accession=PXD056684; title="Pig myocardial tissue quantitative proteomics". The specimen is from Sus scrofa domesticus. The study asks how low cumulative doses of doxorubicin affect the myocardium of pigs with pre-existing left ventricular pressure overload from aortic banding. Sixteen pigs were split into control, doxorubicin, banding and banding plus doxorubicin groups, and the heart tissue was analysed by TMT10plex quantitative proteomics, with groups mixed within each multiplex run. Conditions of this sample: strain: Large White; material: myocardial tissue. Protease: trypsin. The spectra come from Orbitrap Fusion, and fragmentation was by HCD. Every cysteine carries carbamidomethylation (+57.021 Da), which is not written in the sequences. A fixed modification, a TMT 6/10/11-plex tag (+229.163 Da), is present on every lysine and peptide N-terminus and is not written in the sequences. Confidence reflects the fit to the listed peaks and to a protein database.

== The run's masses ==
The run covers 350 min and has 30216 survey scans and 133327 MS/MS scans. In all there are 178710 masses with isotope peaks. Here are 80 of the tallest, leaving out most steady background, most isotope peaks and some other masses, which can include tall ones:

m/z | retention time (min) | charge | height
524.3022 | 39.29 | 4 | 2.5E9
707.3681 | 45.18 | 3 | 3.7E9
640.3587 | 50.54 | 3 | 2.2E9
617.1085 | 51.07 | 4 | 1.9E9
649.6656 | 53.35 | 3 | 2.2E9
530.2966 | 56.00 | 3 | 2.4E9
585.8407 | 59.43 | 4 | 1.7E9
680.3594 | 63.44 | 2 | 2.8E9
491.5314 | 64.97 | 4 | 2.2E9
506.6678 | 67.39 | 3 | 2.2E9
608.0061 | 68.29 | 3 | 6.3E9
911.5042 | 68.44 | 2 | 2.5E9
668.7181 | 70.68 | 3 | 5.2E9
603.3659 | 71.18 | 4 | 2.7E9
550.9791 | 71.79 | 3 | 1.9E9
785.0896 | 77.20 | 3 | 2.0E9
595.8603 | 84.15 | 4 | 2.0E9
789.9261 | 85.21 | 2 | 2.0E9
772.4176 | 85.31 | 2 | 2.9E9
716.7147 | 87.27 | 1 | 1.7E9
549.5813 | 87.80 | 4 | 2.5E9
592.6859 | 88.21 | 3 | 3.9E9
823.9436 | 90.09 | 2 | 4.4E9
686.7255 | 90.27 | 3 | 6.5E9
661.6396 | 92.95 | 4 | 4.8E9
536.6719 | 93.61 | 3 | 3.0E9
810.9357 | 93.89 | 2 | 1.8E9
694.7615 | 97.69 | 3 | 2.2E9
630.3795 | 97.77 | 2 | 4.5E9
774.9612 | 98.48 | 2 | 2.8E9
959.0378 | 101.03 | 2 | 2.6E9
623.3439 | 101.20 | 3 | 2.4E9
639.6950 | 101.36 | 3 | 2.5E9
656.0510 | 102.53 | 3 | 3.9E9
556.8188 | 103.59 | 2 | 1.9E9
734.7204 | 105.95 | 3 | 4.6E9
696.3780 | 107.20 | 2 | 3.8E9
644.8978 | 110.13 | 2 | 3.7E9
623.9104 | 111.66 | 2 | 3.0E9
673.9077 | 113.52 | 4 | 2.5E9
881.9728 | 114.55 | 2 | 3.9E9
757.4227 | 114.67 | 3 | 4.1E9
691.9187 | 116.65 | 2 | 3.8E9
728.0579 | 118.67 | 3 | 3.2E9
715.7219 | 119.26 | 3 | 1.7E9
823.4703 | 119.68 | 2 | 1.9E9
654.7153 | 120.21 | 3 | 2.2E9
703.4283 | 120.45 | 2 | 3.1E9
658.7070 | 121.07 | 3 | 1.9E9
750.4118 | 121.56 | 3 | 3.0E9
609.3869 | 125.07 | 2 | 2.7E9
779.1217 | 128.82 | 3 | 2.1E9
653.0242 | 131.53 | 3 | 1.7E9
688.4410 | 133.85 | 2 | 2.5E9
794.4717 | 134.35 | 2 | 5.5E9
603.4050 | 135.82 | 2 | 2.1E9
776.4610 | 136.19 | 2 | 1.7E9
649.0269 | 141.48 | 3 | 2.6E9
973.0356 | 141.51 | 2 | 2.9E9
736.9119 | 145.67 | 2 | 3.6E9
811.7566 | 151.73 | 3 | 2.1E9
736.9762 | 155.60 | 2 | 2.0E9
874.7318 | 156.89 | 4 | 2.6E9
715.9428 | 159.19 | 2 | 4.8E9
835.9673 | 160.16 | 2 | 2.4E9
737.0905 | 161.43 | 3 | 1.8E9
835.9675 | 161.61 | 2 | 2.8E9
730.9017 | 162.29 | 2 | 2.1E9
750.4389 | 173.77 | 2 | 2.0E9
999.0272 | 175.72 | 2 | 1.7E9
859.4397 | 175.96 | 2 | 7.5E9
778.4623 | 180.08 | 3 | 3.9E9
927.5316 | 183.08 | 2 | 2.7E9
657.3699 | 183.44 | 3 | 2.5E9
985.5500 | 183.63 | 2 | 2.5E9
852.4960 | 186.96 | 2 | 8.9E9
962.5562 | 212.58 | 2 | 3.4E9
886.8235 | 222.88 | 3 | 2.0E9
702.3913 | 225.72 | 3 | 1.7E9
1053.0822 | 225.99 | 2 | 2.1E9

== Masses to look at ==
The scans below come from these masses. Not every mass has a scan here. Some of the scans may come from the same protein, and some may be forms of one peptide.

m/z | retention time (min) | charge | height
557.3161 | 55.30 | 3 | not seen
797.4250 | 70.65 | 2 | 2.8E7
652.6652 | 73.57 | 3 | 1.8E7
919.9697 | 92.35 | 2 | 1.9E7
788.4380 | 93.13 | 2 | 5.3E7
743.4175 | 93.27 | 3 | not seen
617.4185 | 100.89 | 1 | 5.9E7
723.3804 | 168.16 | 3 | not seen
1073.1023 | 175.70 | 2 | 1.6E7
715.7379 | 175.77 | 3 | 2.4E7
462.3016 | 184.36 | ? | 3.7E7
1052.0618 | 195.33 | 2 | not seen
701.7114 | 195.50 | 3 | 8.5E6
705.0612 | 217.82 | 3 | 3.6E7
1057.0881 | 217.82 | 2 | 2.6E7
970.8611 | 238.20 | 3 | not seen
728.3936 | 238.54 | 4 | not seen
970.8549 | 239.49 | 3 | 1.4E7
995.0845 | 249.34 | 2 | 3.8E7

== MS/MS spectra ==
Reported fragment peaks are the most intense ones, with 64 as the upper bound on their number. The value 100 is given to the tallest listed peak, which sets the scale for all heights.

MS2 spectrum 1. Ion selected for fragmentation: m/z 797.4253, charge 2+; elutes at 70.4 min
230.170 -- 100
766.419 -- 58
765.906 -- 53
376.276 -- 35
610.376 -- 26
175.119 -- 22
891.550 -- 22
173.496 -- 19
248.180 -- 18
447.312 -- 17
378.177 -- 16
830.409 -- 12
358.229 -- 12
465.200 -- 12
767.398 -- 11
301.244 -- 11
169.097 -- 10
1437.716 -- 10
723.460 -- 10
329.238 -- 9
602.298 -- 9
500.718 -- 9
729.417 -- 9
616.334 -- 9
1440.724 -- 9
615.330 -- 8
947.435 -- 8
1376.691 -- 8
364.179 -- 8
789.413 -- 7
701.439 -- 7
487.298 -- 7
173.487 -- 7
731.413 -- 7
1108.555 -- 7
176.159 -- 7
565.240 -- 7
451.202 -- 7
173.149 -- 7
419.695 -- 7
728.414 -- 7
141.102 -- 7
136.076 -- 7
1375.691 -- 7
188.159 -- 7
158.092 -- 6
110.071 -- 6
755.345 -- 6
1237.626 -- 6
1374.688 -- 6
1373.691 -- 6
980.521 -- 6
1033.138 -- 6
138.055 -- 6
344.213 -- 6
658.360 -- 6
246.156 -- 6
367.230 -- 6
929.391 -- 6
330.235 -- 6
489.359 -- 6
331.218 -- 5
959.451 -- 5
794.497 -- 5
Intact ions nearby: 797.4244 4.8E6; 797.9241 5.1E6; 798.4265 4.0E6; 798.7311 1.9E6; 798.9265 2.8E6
Ions assigned: {"immonium Y": 136.076, "y1-NH3": 158.092, "y1": 175.119, "whole tag": 230.170, "y2": 246.156, "a1": 330.235, "b1": 358.229, "y4": 487.298, "b3": 615.330, "y5": 616.334, "b4": 728.414, "y9": 1108.555}
What it could be: {"QQELYSELQAR": 0.90}

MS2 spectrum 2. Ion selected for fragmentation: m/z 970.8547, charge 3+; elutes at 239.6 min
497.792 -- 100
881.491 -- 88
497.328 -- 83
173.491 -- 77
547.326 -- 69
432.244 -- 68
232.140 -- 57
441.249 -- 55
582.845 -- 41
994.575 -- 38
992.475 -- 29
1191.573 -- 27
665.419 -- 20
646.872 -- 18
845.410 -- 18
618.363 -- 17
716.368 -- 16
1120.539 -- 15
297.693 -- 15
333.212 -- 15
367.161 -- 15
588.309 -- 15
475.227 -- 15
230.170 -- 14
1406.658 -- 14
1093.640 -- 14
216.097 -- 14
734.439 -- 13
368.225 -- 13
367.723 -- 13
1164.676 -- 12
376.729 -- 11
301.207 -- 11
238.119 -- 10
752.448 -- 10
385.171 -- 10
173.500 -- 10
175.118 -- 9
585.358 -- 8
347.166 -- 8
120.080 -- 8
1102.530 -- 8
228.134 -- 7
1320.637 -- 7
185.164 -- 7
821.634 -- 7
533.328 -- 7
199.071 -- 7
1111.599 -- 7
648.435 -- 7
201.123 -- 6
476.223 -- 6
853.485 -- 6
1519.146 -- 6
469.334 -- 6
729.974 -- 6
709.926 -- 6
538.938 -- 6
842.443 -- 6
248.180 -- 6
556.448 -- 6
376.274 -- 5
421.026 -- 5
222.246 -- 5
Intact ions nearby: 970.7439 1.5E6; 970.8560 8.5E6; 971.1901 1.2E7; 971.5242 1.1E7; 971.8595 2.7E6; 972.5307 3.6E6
Ions assigned: {"immonium F": 120.080, "y1": 175.118, "internal LS": 201.123, "internal SQ": 216.097, "internal AGV": 228.134, "whole tag": 230.170, "y2": 232.140, "y4++": 238.119, "b1": 301.207, "y3": 347.166, "internal PASE": 385.171, "a3": 469.334, "y4": 475.227, "b3": 497.328, "y5": 588.309, "b5": 665.419, "y6": 716.368, "b6-H2O": 734.439, "b6": 752.448, "y7": 845.410, "b7": 881.491, "y8": 992.475, "b8": 994.575, "b9": 1093.640, "y9-H2O": 1102.530, "y9": 1120.539, "b10": 1164.676, "y10": 1191.573, "y12": 1406.658}
What it could be: {"APVPASELVAAGVLSQAQFEQLQDGR": 0.99}

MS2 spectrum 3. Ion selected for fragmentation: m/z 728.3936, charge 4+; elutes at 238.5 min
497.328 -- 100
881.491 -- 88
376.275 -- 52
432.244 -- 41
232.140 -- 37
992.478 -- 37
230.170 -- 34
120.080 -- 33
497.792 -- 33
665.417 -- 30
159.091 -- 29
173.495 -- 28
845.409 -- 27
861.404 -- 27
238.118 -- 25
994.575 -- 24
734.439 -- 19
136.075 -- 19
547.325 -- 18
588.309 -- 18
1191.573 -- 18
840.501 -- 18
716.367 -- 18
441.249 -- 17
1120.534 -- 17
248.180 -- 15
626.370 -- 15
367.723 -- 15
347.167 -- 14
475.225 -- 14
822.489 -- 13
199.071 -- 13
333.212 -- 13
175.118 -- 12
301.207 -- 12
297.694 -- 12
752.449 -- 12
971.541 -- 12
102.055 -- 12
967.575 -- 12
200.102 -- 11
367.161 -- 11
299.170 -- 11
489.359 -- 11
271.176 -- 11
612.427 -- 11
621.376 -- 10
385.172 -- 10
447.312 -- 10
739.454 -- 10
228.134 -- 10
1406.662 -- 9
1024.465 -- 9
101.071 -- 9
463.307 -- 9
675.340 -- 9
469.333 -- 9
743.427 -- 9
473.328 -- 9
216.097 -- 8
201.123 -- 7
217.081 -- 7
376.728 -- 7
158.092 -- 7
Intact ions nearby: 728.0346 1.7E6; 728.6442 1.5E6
Same neutral mass as scan 2, at another charge. Shared peaks include scan 2's y4++, y5, y6, y7, y8, y9, y10 and y12.
Ions assigned: {"immonium Q": 101.071, "immonium E": 102.055, "immonium F": 120.080, "y1-NH3": 158.092, "y1": 175.118, "internal SE-H2O": 199.071, "internal QA": 200.102, "internal LS": 201.123, "internal SQ": 216.097, "internal SE": 217.081, "internal AGV": 228.134, "whole tag": 230.170, "y2": 232.140, "y4++": 238.118, "internal VAAG": 299.170, "b1": 301.207, "y3": 347.167, "internal PASE": 385.172, "a3": 469.333, "y4": 475.225, "b3": 497.328, "y5": 588.309, "b5": 665.417, "y6": 716.367, "b6-H2O": 734.439, "b6": 752.449, "y7": 845.409, "b7": 881.491, "y8": 992.478, "b8": 994.575, "y9": 1120.534, "y10": 1191.573, "y12": 1406.662}
What it could be: {"APVPASELVAAGVLSQAQFEQLQDGR": 0.99}

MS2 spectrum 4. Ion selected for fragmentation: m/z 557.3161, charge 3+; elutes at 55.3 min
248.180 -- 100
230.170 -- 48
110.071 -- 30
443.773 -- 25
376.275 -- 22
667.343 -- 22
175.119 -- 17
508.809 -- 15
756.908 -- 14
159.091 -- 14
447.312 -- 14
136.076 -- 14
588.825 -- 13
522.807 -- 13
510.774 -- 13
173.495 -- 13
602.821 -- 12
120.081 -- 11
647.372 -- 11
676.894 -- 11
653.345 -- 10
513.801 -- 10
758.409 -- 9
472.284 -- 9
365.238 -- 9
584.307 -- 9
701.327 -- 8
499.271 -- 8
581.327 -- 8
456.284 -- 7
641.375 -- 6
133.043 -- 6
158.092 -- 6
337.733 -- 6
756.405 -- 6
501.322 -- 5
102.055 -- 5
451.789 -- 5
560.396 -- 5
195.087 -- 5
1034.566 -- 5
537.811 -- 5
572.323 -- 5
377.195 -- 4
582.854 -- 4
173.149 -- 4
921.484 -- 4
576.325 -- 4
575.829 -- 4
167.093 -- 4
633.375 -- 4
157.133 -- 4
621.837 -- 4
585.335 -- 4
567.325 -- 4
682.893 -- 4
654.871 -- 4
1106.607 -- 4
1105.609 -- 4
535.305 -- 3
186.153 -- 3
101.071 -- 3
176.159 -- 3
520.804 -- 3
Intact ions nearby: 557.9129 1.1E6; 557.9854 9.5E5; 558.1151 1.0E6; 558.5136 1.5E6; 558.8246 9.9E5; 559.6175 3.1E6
Ions assigned: {"immonium E": 102.055, "immonium Y": 136.076, "y1-NH3": 158.092, "y1": 175.119, "whole tag": 230.170, "y3": 377.195, "b4++": 451.789, "b5++": 501.322, "b6++": 582.854, "b7++": 647.372, "b8++": 682.893}
What it could be: {"EKVSVYEAMR": 0.90}

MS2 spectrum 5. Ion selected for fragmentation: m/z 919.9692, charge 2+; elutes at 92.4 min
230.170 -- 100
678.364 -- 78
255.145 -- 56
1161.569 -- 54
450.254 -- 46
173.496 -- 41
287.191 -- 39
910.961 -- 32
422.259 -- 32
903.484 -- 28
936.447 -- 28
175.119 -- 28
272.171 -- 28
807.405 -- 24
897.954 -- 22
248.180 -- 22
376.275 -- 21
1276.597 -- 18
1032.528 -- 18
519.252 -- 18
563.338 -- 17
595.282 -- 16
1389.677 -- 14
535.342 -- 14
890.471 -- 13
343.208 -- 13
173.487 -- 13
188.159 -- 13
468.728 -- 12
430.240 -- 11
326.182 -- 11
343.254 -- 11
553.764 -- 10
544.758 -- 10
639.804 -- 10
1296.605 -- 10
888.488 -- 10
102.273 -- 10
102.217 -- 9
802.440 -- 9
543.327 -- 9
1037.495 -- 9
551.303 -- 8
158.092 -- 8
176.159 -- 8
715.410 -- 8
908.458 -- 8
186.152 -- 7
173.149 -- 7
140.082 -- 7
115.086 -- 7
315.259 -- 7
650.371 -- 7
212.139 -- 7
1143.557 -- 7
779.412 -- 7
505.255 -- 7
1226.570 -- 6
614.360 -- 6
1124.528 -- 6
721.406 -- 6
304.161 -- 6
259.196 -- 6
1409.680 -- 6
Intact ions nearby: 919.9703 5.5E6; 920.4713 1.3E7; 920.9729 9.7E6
Ions assigned: {"y1-NH3": 158.092, "y1": 175.119, "whole tag": 230.170, "y2-NH3": 255.145, "a1": 259.196, "y2": 272.171, "b1": 287.191, "y3-NH3": 326.182, "y3": 343.208, "a2": 422.259, "y4": 430.240, "b2": 450.254, "a3": 535.342, "y5": 543.327, "b3": 563.338, "y6": 614.360, "a4": 650.371, "b4": 678.364, "y7": 715.410, "a5": 779.412, "y8": 802.440, "b5": 807.405, "y9": 903.484, "a6": 908.458, "precursor-H2O++": 910.961, "b6": 936.447, "y10": 1032.528, "b7": 1037.495, "b8": 1124.528, "y11-H2O": 1143.557, "y11": 1161.569, "y12": 1276.597, "b10": 1296.605, "y13": 1389.677}
What it could be: {"GYLDEETSTALSAPR": 0.99}

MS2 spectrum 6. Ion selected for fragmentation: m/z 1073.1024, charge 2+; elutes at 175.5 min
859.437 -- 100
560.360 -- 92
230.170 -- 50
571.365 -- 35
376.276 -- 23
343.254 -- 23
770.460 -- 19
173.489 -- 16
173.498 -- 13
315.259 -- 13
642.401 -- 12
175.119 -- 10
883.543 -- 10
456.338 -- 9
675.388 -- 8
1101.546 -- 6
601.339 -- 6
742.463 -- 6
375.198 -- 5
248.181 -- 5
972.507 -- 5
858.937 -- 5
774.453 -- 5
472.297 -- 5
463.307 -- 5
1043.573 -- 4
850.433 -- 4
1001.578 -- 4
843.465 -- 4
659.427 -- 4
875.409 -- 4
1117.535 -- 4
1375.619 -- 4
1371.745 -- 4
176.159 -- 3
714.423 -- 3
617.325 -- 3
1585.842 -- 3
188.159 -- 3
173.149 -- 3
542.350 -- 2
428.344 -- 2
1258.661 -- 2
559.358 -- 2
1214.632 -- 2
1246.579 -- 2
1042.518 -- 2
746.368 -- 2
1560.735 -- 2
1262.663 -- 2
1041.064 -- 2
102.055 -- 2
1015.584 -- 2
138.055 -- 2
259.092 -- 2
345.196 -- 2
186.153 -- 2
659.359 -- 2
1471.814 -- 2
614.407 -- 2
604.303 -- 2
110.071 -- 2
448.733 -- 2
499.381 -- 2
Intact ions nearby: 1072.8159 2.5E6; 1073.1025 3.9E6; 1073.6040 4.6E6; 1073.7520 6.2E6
Ions assigned: {"whole tag": 230.170, "a1": 315.259, "b1": 343.254, "y1": 376.276, "a2": 428.344, "b2": 456.338, "y2": 463.307, "y3-H2O": 542.350, "y3": 560.360, "b3": 571.365, "a4": 614.407, "b4": 642.401, "y4": 675.388, "a5": 742.463, "b5": 770.460, "y5": 774.453, "b6": 883.543, "y8": 1001.578, "a7": 1015.584, "b7": 1043.573, "b10": 1258.661, "y10": 1262.663, "b11": 1371.745, "b13": 1585.842}
What it could be: {"LLDAQLCTGGIVDPSK": 0.99}

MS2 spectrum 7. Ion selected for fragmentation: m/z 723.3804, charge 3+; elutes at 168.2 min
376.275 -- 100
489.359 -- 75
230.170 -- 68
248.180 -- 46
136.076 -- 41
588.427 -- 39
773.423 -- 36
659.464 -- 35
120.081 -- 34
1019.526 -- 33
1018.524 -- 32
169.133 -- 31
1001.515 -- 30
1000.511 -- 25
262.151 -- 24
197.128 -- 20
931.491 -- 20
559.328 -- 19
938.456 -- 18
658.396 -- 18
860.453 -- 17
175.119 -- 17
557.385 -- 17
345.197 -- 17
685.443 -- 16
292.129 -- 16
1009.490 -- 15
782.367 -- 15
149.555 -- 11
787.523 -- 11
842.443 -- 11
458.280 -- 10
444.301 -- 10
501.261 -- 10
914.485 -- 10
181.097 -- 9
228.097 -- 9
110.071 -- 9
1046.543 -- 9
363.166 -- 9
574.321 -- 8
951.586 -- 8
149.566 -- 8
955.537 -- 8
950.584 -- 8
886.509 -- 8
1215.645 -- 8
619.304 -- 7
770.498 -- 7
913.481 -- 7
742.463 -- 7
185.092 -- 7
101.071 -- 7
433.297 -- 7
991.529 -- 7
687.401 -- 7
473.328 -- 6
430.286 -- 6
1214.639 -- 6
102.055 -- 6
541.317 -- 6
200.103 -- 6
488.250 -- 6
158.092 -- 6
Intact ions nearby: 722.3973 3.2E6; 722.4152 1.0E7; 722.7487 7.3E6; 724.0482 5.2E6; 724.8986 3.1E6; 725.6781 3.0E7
Ions assigned: {"immonium Q": 101.071, "immonium E": 102.055, "immonium Y": 136.076, "y1-NH3": 158.092, "y1": 175.119, "whole tag": 230.170, "y2": 262.151, "b2": 444.301, "b3": 557.385, "y5": 619.304, "b4": 685.443, "b5": 742.463, "y6": 782.367, "b7": 886.509, "y8": 938.456, "y9": 1009.490, "b8": 1046.543}
What it could be: {"TLLQGSGCLAGVYLEDSR": 0.99}
Probable co-eluting peptide: DLTVDSASPVYQAVIK, 3+, precursor 722.08. Ions: y1 376.275, b2 458.280, y2 489.359, b3 559.328, y3 588.427, b4 658.396, y4 659.464, b5 773.423, y5 787.523, b6 860.453, b7 931.491, y6 950.584, b8 1018.524, b10 1214.639

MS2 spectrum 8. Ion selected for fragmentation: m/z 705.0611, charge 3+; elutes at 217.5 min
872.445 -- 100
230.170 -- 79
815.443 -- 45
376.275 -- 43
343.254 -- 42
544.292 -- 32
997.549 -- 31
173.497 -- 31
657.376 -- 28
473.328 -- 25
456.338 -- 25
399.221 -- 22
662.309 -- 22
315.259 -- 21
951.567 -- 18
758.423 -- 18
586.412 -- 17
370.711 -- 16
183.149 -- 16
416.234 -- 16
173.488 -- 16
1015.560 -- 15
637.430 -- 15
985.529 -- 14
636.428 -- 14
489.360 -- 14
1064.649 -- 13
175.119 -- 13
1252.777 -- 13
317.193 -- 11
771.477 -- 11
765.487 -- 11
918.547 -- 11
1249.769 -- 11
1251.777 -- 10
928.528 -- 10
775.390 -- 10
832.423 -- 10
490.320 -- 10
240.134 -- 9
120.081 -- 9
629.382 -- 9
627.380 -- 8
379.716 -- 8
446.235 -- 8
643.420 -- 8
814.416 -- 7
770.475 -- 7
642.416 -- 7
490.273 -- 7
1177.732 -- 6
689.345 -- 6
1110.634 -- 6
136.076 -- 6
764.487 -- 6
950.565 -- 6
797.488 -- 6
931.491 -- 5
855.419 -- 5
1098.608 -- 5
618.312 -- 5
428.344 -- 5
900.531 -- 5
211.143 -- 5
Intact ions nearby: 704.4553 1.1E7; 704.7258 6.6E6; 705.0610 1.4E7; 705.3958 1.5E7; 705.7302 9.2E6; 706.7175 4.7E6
Ions assigned: {"y1": 175.119, "whole tag": 230.170, "y3": 317.193, "b2": 416.234, "y4": 446.235, "b3": 544.292, "a4": 629.382, "b4": 657.376, "y6": 662.309, "b5": 758.423, "y7": 775.390, "b6": 815.443, "y8-NH3": 855.419, "y8": 872.445, "a7": 900.531, "b7": 928.528, "y9": 985.529, "b8-H2O": 997.549, "b8": 1015.560, "y10": 1098.608, "b9-H2O": 1110.634}
What it could be: {"ADQLTGLSLLPLSEEAAR": 0.99}

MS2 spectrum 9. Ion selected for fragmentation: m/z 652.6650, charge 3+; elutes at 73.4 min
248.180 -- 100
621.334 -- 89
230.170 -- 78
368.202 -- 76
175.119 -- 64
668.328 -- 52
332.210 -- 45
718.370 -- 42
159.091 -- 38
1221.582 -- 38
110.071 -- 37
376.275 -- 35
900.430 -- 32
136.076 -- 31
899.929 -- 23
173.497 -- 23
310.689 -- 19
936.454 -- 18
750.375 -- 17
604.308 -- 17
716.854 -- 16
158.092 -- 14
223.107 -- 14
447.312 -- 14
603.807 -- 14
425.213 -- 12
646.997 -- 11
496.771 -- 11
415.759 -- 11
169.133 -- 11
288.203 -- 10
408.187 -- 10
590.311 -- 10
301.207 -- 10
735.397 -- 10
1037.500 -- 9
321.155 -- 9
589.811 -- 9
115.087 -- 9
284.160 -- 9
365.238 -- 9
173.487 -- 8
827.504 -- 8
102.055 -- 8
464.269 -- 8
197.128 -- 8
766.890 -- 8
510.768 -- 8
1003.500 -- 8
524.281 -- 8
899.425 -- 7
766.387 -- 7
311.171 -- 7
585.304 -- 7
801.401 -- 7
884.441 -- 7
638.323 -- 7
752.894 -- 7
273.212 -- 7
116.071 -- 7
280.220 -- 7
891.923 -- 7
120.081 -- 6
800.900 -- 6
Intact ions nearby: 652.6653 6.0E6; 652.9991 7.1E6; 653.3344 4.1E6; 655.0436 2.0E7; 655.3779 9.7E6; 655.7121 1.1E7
Ions assigned: {"immonium E": 102.055, "immonium Y": 136.076, "y1-NH3": 158.092, "immonium W": 159.091, "internal PV-CO": 169.133, "y1": 175.119, "internal PV": 197.128, "whole tag": 230.170, "a1": 273.212, "internal PVS": 284.160, "b1": 301.207, "b3++": 310.689, "y5++": 311.171, "y2-NH3": 321.155, "b4++": 368.202, "y3-NH3": 408.187, "y3": 425.213, "b2": 464.269, "b7++": 510.768, "y4": 524.281, "b8++": 603.807, "y5-NH3": 604.308, "y5": 621.334, "b9++": 668.328, "b10++": 716.854, "b4-NH3": 718.370, "b4": 735.397, "y6": 750.375, "b11++": 766.387, "b11++ isotope": 766.890, "b12-H2O++": 800.900, "b12-H2O++ isotope": 801.401, "y7": 936.454, "b7-NH3": 1003.500, "y8": 1037.500, "y10": 1221.582}
What it could be: {"AYRDPSTWEPVSYR": 0.99}

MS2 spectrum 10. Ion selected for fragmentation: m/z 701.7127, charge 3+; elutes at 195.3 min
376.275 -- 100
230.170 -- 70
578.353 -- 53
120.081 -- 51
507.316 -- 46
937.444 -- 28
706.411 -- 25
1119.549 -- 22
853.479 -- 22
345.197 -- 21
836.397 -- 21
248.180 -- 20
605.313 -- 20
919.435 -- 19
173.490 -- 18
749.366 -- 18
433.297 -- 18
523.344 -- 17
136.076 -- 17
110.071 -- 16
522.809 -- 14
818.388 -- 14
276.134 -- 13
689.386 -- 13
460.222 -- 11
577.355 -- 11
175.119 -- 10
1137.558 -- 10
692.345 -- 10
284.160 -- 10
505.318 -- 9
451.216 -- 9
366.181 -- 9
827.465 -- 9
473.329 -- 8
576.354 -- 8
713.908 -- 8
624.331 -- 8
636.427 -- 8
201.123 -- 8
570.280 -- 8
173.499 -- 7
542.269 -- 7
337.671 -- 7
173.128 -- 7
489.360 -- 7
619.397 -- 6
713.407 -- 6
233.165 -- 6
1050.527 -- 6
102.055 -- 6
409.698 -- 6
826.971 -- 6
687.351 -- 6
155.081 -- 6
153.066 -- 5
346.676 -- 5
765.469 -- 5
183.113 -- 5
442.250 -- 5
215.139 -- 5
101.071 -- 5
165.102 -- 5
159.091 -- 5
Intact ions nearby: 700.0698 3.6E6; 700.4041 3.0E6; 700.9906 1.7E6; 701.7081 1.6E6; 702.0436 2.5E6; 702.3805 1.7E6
Ions assigned: {"immonium Q": 101.071, "immonium F": 120.081, "immonium Y": 136.076, "internal IS-CO": 173.128, "internal IS-H2O": 183.113, "internal IS": 201.123, "internal TI": 215.139, "whole tag": 230.170, "internal FQ": 276.134, "b1": 345.197, "y1": 376.275, "b2": 442.250, "y2": 507.316, "y3": 578.353, "b3": 605.313, "y4-NH3": 689.386, "b4": 692.345, "y4": 706.411, "b5": 749.366, "b6-H2O": 818.388, "b6": 836.397, "y5": 853.479, "b7-H2O": 919.435, "b7": 937.444, "b8": 1050.527, "b9-H2O": 1119.549, "b9": 1137.558}
What it could be: {"DPYSGSTISLFQAMK": 0.99}

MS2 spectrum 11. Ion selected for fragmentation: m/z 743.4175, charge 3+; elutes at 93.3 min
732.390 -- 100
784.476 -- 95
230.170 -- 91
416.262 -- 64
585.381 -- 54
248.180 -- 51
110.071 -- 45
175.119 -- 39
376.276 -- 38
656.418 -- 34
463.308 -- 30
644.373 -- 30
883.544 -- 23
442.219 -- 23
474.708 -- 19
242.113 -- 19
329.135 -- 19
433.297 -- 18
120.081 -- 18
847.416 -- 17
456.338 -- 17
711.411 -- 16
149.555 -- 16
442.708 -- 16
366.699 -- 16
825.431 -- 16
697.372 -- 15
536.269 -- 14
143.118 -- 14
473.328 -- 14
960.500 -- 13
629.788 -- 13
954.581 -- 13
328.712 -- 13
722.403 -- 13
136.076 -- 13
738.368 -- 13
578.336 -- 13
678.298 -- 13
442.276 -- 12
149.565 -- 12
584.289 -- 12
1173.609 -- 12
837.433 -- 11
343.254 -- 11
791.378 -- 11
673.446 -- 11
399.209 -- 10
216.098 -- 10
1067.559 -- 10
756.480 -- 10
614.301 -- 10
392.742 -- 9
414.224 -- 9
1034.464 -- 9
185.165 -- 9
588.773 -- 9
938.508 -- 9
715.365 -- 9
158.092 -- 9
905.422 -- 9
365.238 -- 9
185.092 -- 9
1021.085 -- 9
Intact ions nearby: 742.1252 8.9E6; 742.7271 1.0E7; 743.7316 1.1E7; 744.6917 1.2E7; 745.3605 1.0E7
Ions assigned: {"immonium H": 110.071, "y1-NH3": 158.092, "y1": 175.119, "internal TGG": 216.098, "whole tag": 230.170, "b1": 343.254, "y6++": 366.699, "y3": 399.209, "b2": 456.338, "y4": 536.269, "b3": 585.381, "b4": 656.418, "y6-NH3": 715.365, "y6": 732.390, "a5": 756.480, "b5": 784.476, "y7": 847.416, "b6": 883.544, "b7": 954.581, "y8": 960.500, "y11": 1173.609}
What it could be: {"LLEAQVATGGVIDPVHSHR": 0.99}

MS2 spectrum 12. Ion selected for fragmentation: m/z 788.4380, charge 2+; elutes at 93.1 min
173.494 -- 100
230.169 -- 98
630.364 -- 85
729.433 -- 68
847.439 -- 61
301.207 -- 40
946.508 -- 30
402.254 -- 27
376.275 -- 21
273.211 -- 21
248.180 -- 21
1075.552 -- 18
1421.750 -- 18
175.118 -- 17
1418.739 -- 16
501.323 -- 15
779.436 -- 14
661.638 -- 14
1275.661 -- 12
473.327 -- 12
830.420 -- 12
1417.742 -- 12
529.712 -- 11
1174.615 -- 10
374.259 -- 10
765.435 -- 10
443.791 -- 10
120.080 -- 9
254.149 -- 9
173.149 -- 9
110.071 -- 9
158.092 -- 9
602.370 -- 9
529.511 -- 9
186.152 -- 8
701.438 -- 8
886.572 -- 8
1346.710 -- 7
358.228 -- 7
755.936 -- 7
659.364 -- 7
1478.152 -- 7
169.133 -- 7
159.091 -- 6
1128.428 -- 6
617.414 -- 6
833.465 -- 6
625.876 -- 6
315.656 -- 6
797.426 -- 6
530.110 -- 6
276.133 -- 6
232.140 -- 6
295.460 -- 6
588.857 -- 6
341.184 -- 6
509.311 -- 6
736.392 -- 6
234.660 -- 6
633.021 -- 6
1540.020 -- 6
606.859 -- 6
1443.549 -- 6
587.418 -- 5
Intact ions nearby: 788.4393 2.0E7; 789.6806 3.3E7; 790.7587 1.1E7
Ions assigned: {"immonium F": 120.080, "y1-NH3": 158.092, "y1": 175.118, "whole tag": 230.169, "y2": 232.140, "internal PVG": 254.149, "a1": 273.211, "internal FQ": 276.133, "b1": 301.207, "a2": 374.259, "b2": 402.254, "a3": 473.327, "b3": 501.323, "a4": 602.370, "b4": 630.364, "a5": 701.438, "b5": 729.433, "precursor-H2O++": 779.436, "y8-NH3": 830.420, "y8": 847.439, "y9": 946.508, "y10": 1075.552, "y11": 1174.615, "y12": 1275.661}
What it could be: {"ATVEVPVGSFQGR": 0.99}

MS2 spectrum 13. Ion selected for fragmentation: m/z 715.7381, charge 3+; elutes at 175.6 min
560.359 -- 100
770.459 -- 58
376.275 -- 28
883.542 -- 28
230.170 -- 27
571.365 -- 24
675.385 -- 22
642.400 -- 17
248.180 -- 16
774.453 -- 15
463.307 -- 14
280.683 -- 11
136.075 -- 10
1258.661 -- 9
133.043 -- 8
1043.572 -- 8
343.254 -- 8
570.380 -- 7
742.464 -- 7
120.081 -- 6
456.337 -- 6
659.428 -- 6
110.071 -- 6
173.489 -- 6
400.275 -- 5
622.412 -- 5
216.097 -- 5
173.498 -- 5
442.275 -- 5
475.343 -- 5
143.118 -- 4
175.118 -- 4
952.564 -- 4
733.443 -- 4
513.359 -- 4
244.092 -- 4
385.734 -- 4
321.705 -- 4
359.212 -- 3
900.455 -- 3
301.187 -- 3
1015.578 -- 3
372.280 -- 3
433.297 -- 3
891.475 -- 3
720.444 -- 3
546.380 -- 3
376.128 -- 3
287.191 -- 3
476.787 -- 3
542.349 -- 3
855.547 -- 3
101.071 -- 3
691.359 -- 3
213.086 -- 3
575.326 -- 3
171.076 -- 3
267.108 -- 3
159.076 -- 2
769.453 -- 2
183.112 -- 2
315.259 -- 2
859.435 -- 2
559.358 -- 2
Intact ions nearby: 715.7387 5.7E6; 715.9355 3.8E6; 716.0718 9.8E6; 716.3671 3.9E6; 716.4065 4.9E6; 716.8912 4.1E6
Same neutral mass as scan 6, at another charge and at about the same time. The peaks in common include that scan's b6, b7, b10, y1, y2, y3, y4 and y5.
Ions assigned: {"immonium Q": 101.071, "immonium C(cam)": 133.043, "internal TG": 159.076, "internal DP": 213.086, "internal TGG": 216.097, "whole tag": 230.170, "y3++": 280.683, "a1": 315.259, "b1": 343.254, "internal CTGG": 376.128, "y1": 376.275, "b2": 456.337, "y2": 463.307, "y3-H2O": 542.349, "y3": 560.359, "b3": 571.365, "b4": 642.400, "y4": 675.385, "a5": 742.464, "b5": 770.459, "y5": 774.453, "a6": 855.547, "b6": 883.542, "a7": 1015.578, "b7": 1043.572, "b10": 1258.661}
What it could be: {"LLDAQLCTGGIVDPSK": 0.99}

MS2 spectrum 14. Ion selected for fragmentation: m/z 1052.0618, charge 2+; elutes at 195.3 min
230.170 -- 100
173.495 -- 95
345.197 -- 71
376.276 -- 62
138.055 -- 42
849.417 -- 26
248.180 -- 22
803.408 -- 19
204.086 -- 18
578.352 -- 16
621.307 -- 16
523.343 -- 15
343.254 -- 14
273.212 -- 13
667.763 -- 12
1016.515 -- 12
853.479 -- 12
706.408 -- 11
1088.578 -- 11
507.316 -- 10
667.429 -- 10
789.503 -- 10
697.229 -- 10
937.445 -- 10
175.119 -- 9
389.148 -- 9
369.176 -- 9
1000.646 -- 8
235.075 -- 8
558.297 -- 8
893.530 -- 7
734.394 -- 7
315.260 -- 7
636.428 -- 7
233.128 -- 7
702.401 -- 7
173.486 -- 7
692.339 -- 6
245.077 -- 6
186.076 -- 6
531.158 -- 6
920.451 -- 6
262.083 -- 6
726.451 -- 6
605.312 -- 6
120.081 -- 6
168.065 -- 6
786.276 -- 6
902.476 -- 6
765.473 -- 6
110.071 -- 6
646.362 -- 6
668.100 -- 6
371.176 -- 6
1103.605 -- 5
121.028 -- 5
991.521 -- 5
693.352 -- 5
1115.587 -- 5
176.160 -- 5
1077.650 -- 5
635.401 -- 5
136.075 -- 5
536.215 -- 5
The same neutral mass as scan 10, at another charge and at about the same time. Recurring here: scan 10's b3, b4, b7, y1, y2, y3, y4 and y5.
Ions assigned: {"immonium F": 120.081, "immonium Y": 136.075, "whole tag": 230.170, "b1": 345.197, "y1": 376.276, "y2": 507.316, "y3": 578.352, "b3": 605.312, "b4": 692.339, "y4": 706.408, "y5": 853.479, "b7": 937.445}
What it could be: {"DPYSGSTISLFQAMK": 0.99}

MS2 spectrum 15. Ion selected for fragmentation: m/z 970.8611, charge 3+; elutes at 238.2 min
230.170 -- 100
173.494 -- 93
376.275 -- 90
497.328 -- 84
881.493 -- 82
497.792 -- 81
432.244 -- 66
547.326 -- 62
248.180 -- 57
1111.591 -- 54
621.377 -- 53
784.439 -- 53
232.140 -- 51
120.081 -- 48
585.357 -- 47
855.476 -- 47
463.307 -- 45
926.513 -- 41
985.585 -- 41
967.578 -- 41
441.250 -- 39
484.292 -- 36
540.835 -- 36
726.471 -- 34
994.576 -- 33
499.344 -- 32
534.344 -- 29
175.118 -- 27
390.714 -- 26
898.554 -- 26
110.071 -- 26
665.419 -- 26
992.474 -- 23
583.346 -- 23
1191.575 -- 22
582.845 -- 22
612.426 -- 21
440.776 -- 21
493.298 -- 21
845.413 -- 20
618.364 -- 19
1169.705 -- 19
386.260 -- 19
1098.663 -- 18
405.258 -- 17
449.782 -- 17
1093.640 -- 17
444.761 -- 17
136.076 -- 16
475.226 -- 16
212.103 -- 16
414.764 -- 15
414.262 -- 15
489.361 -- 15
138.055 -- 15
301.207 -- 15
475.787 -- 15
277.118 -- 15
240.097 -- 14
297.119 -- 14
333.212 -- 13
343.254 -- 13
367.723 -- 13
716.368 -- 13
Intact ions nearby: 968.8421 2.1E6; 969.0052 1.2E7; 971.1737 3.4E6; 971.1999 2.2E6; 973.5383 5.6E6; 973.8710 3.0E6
Same neutral mass as scan 3, at another charge and at about the same time. Shared peaks include that scan's b8, y1, y2, y4, y6, y7, y8 and y10.
Ions assigned: {"immonium F": 120.081, "y1": 175.118, "whole tag": 230.170, "y2": 232.140, "b1": 301.207, "y4": 475.226, "b3": 497.328, "b5": 665.419, "y6": 716.368, "y7": 845.413, "b7": 881.493, "y8": 992.474, "b8": 994.576, "b9": 1093.640, "y10": 1191.575}
What it could be: {"APVPASELVAAGVLSQAQFEQLQDGR": 0.90}

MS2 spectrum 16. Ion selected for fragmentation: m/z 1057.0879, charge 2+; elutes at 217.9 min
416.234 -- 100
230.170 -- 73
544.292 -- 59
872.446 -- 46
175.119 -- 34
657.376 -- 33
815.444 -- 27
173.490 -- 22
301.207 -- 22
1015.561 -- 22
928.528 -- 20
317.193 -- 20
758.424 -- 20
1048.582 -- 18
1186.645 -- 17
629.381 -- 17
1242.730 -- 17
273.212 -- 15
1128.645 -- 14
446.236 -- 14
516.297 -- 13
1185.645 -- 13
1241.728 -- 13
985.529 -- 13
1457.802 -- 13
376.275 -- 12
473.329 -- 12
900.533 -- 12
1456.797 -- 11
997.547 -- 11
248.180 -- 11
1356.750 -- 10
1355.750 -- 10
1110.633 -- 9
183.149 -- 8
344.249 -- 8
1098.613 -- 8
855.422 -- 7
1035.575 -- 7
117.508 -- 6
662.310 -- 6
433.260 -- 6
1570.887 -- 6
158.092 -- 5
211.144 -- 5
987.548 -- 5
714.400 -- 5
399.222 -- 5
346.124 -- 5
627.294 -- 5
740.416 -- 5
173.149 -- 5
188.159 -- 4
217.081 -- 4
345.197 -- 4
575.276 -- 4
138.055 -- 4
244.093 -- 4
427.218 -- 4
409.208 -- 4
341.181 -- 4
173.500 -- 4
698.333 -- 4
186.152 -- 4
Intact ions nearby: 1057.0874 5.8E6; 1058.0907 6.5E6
Same neutral mass as scan 8, in a different charge state and at about the same time. Recurring here: that scan's b8, y1, y3, y4, y6, y8, y9 and y10.
Ions assigned: {"y1-NH3": 158.092, "y1": 175.119, "internal LP-CO": 183.149, "internal LP": 211.144, "internal SE": 217.081, "whole tag": 230.170, "internal DQ": 244.093, "a1": 273.212, "b1": 301.207, "y3": 317.193, "internal SEE": 346.124, "b2": 416.234, "internal PLSE": 427.218, "y4": 446.236, "a3": 516.297, "b3": 544.292, "y5": 575.276, "internal PLSEEA": 627.294, "a4": 629.381, "b4": 657.376, "y6": 662.310, "b5-H2O": 740.416, "b5": 758.424, "b6": 815.444, "y8-NH3": 855.422, "y8": 872.446, "a7": 900.533, "b7": 928.528, "y9": 985.529, "b8-H2O": 997.547, "b8": 1015.561, "precursor-NH3++": 1048.582, "y10": 1098.613, "b9-H2O": 1110.633, "b9": 1128.645, "y11": 1185.645, "y11 isotope": 1186.645, "b10": 1241.728, "b10 isotope": 1242.730, "y13": 1355.750, "y13 isotope": 1356.750, "y14": 1456.797, "y14 isotope": 1457.802}
What it could be: {"ADQLTGLSLLPLSEEAAR": 0.99}

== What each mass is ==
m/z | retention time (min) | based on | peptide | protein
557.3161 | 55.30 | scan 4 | EKVSVYEAMR | Plectin (A0A480IPA8)
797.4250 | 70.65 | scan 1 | QQELYSELQAR | Plectin (A0A480IPA8)
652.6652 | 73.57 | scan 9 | AYRDPSTWEPVSYR | Plectin (A0A480IPA8)
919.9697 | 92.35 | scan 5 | GYLDEETSTALSAPR | Plectin (A0A480IPA8)
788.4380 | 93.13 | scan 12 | ATVEVPVGSFQGR | Plectin (A0A480IPA8)
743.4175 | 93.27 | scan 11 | LLEAQVATGGVIDPVHSHR | Plectin (A0A480IPA8)
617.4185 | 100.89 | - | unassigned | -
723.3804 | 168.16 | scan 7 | TLLQGSGCLAGVYLEDSR | Plectin (A0A480IPA8)
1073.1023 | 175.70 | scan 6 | LLDAQLCTGGIVDPSK | Plectin (A0A480IPA8)
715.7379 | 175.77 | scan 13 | LLDAQLCTGGIVDPSK | Plectin (A0A480IPA8)
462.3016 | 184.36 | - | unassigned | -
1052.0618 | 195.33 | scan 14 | DPYSGSTISLFQAMK | Plectin (A0A480IPA8)
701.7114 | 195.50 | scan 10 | DPYSGSTISLFQAMK | Plectin (A0A480IPA8)
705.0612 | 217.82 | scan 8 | ADQLTGLSLLPLSEEAAR | Plectin (A0A480IPA8)
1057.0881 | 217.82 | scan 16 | ADQLTGLSLLPLSEEAAR | Plectin (A0A480IPA8)
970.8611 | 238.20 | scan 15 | APVPASELVAAGVLSQAQFEQLQDGR | Plectin (A0A480IPA8)
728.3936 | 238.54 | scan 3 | APVPASELVAAGVLSQAQFEQLQDGR | Plectin (A0A480IPA8)
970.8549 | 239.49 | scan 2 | APVPASELVAAGVLSQAQFEQLQDGR | Plectin (A0A480IPA8)
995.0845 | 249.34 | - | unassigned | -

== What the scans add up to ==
- Scans 1, 2, 3, 4, 5, 6, 7, 8, 9, 10, 11, 12, 13, 14, 15 and 16: 11 peptides of Plectin (A0A480IPA8). These scans cover residues 3117-3132, 3145-3159, 3164-3177, 3185-3202, 3205-3215, 3221-3233, 3294-3319, 3333-3360, 3422-3436 and 3448-3466 of its 4531 residues.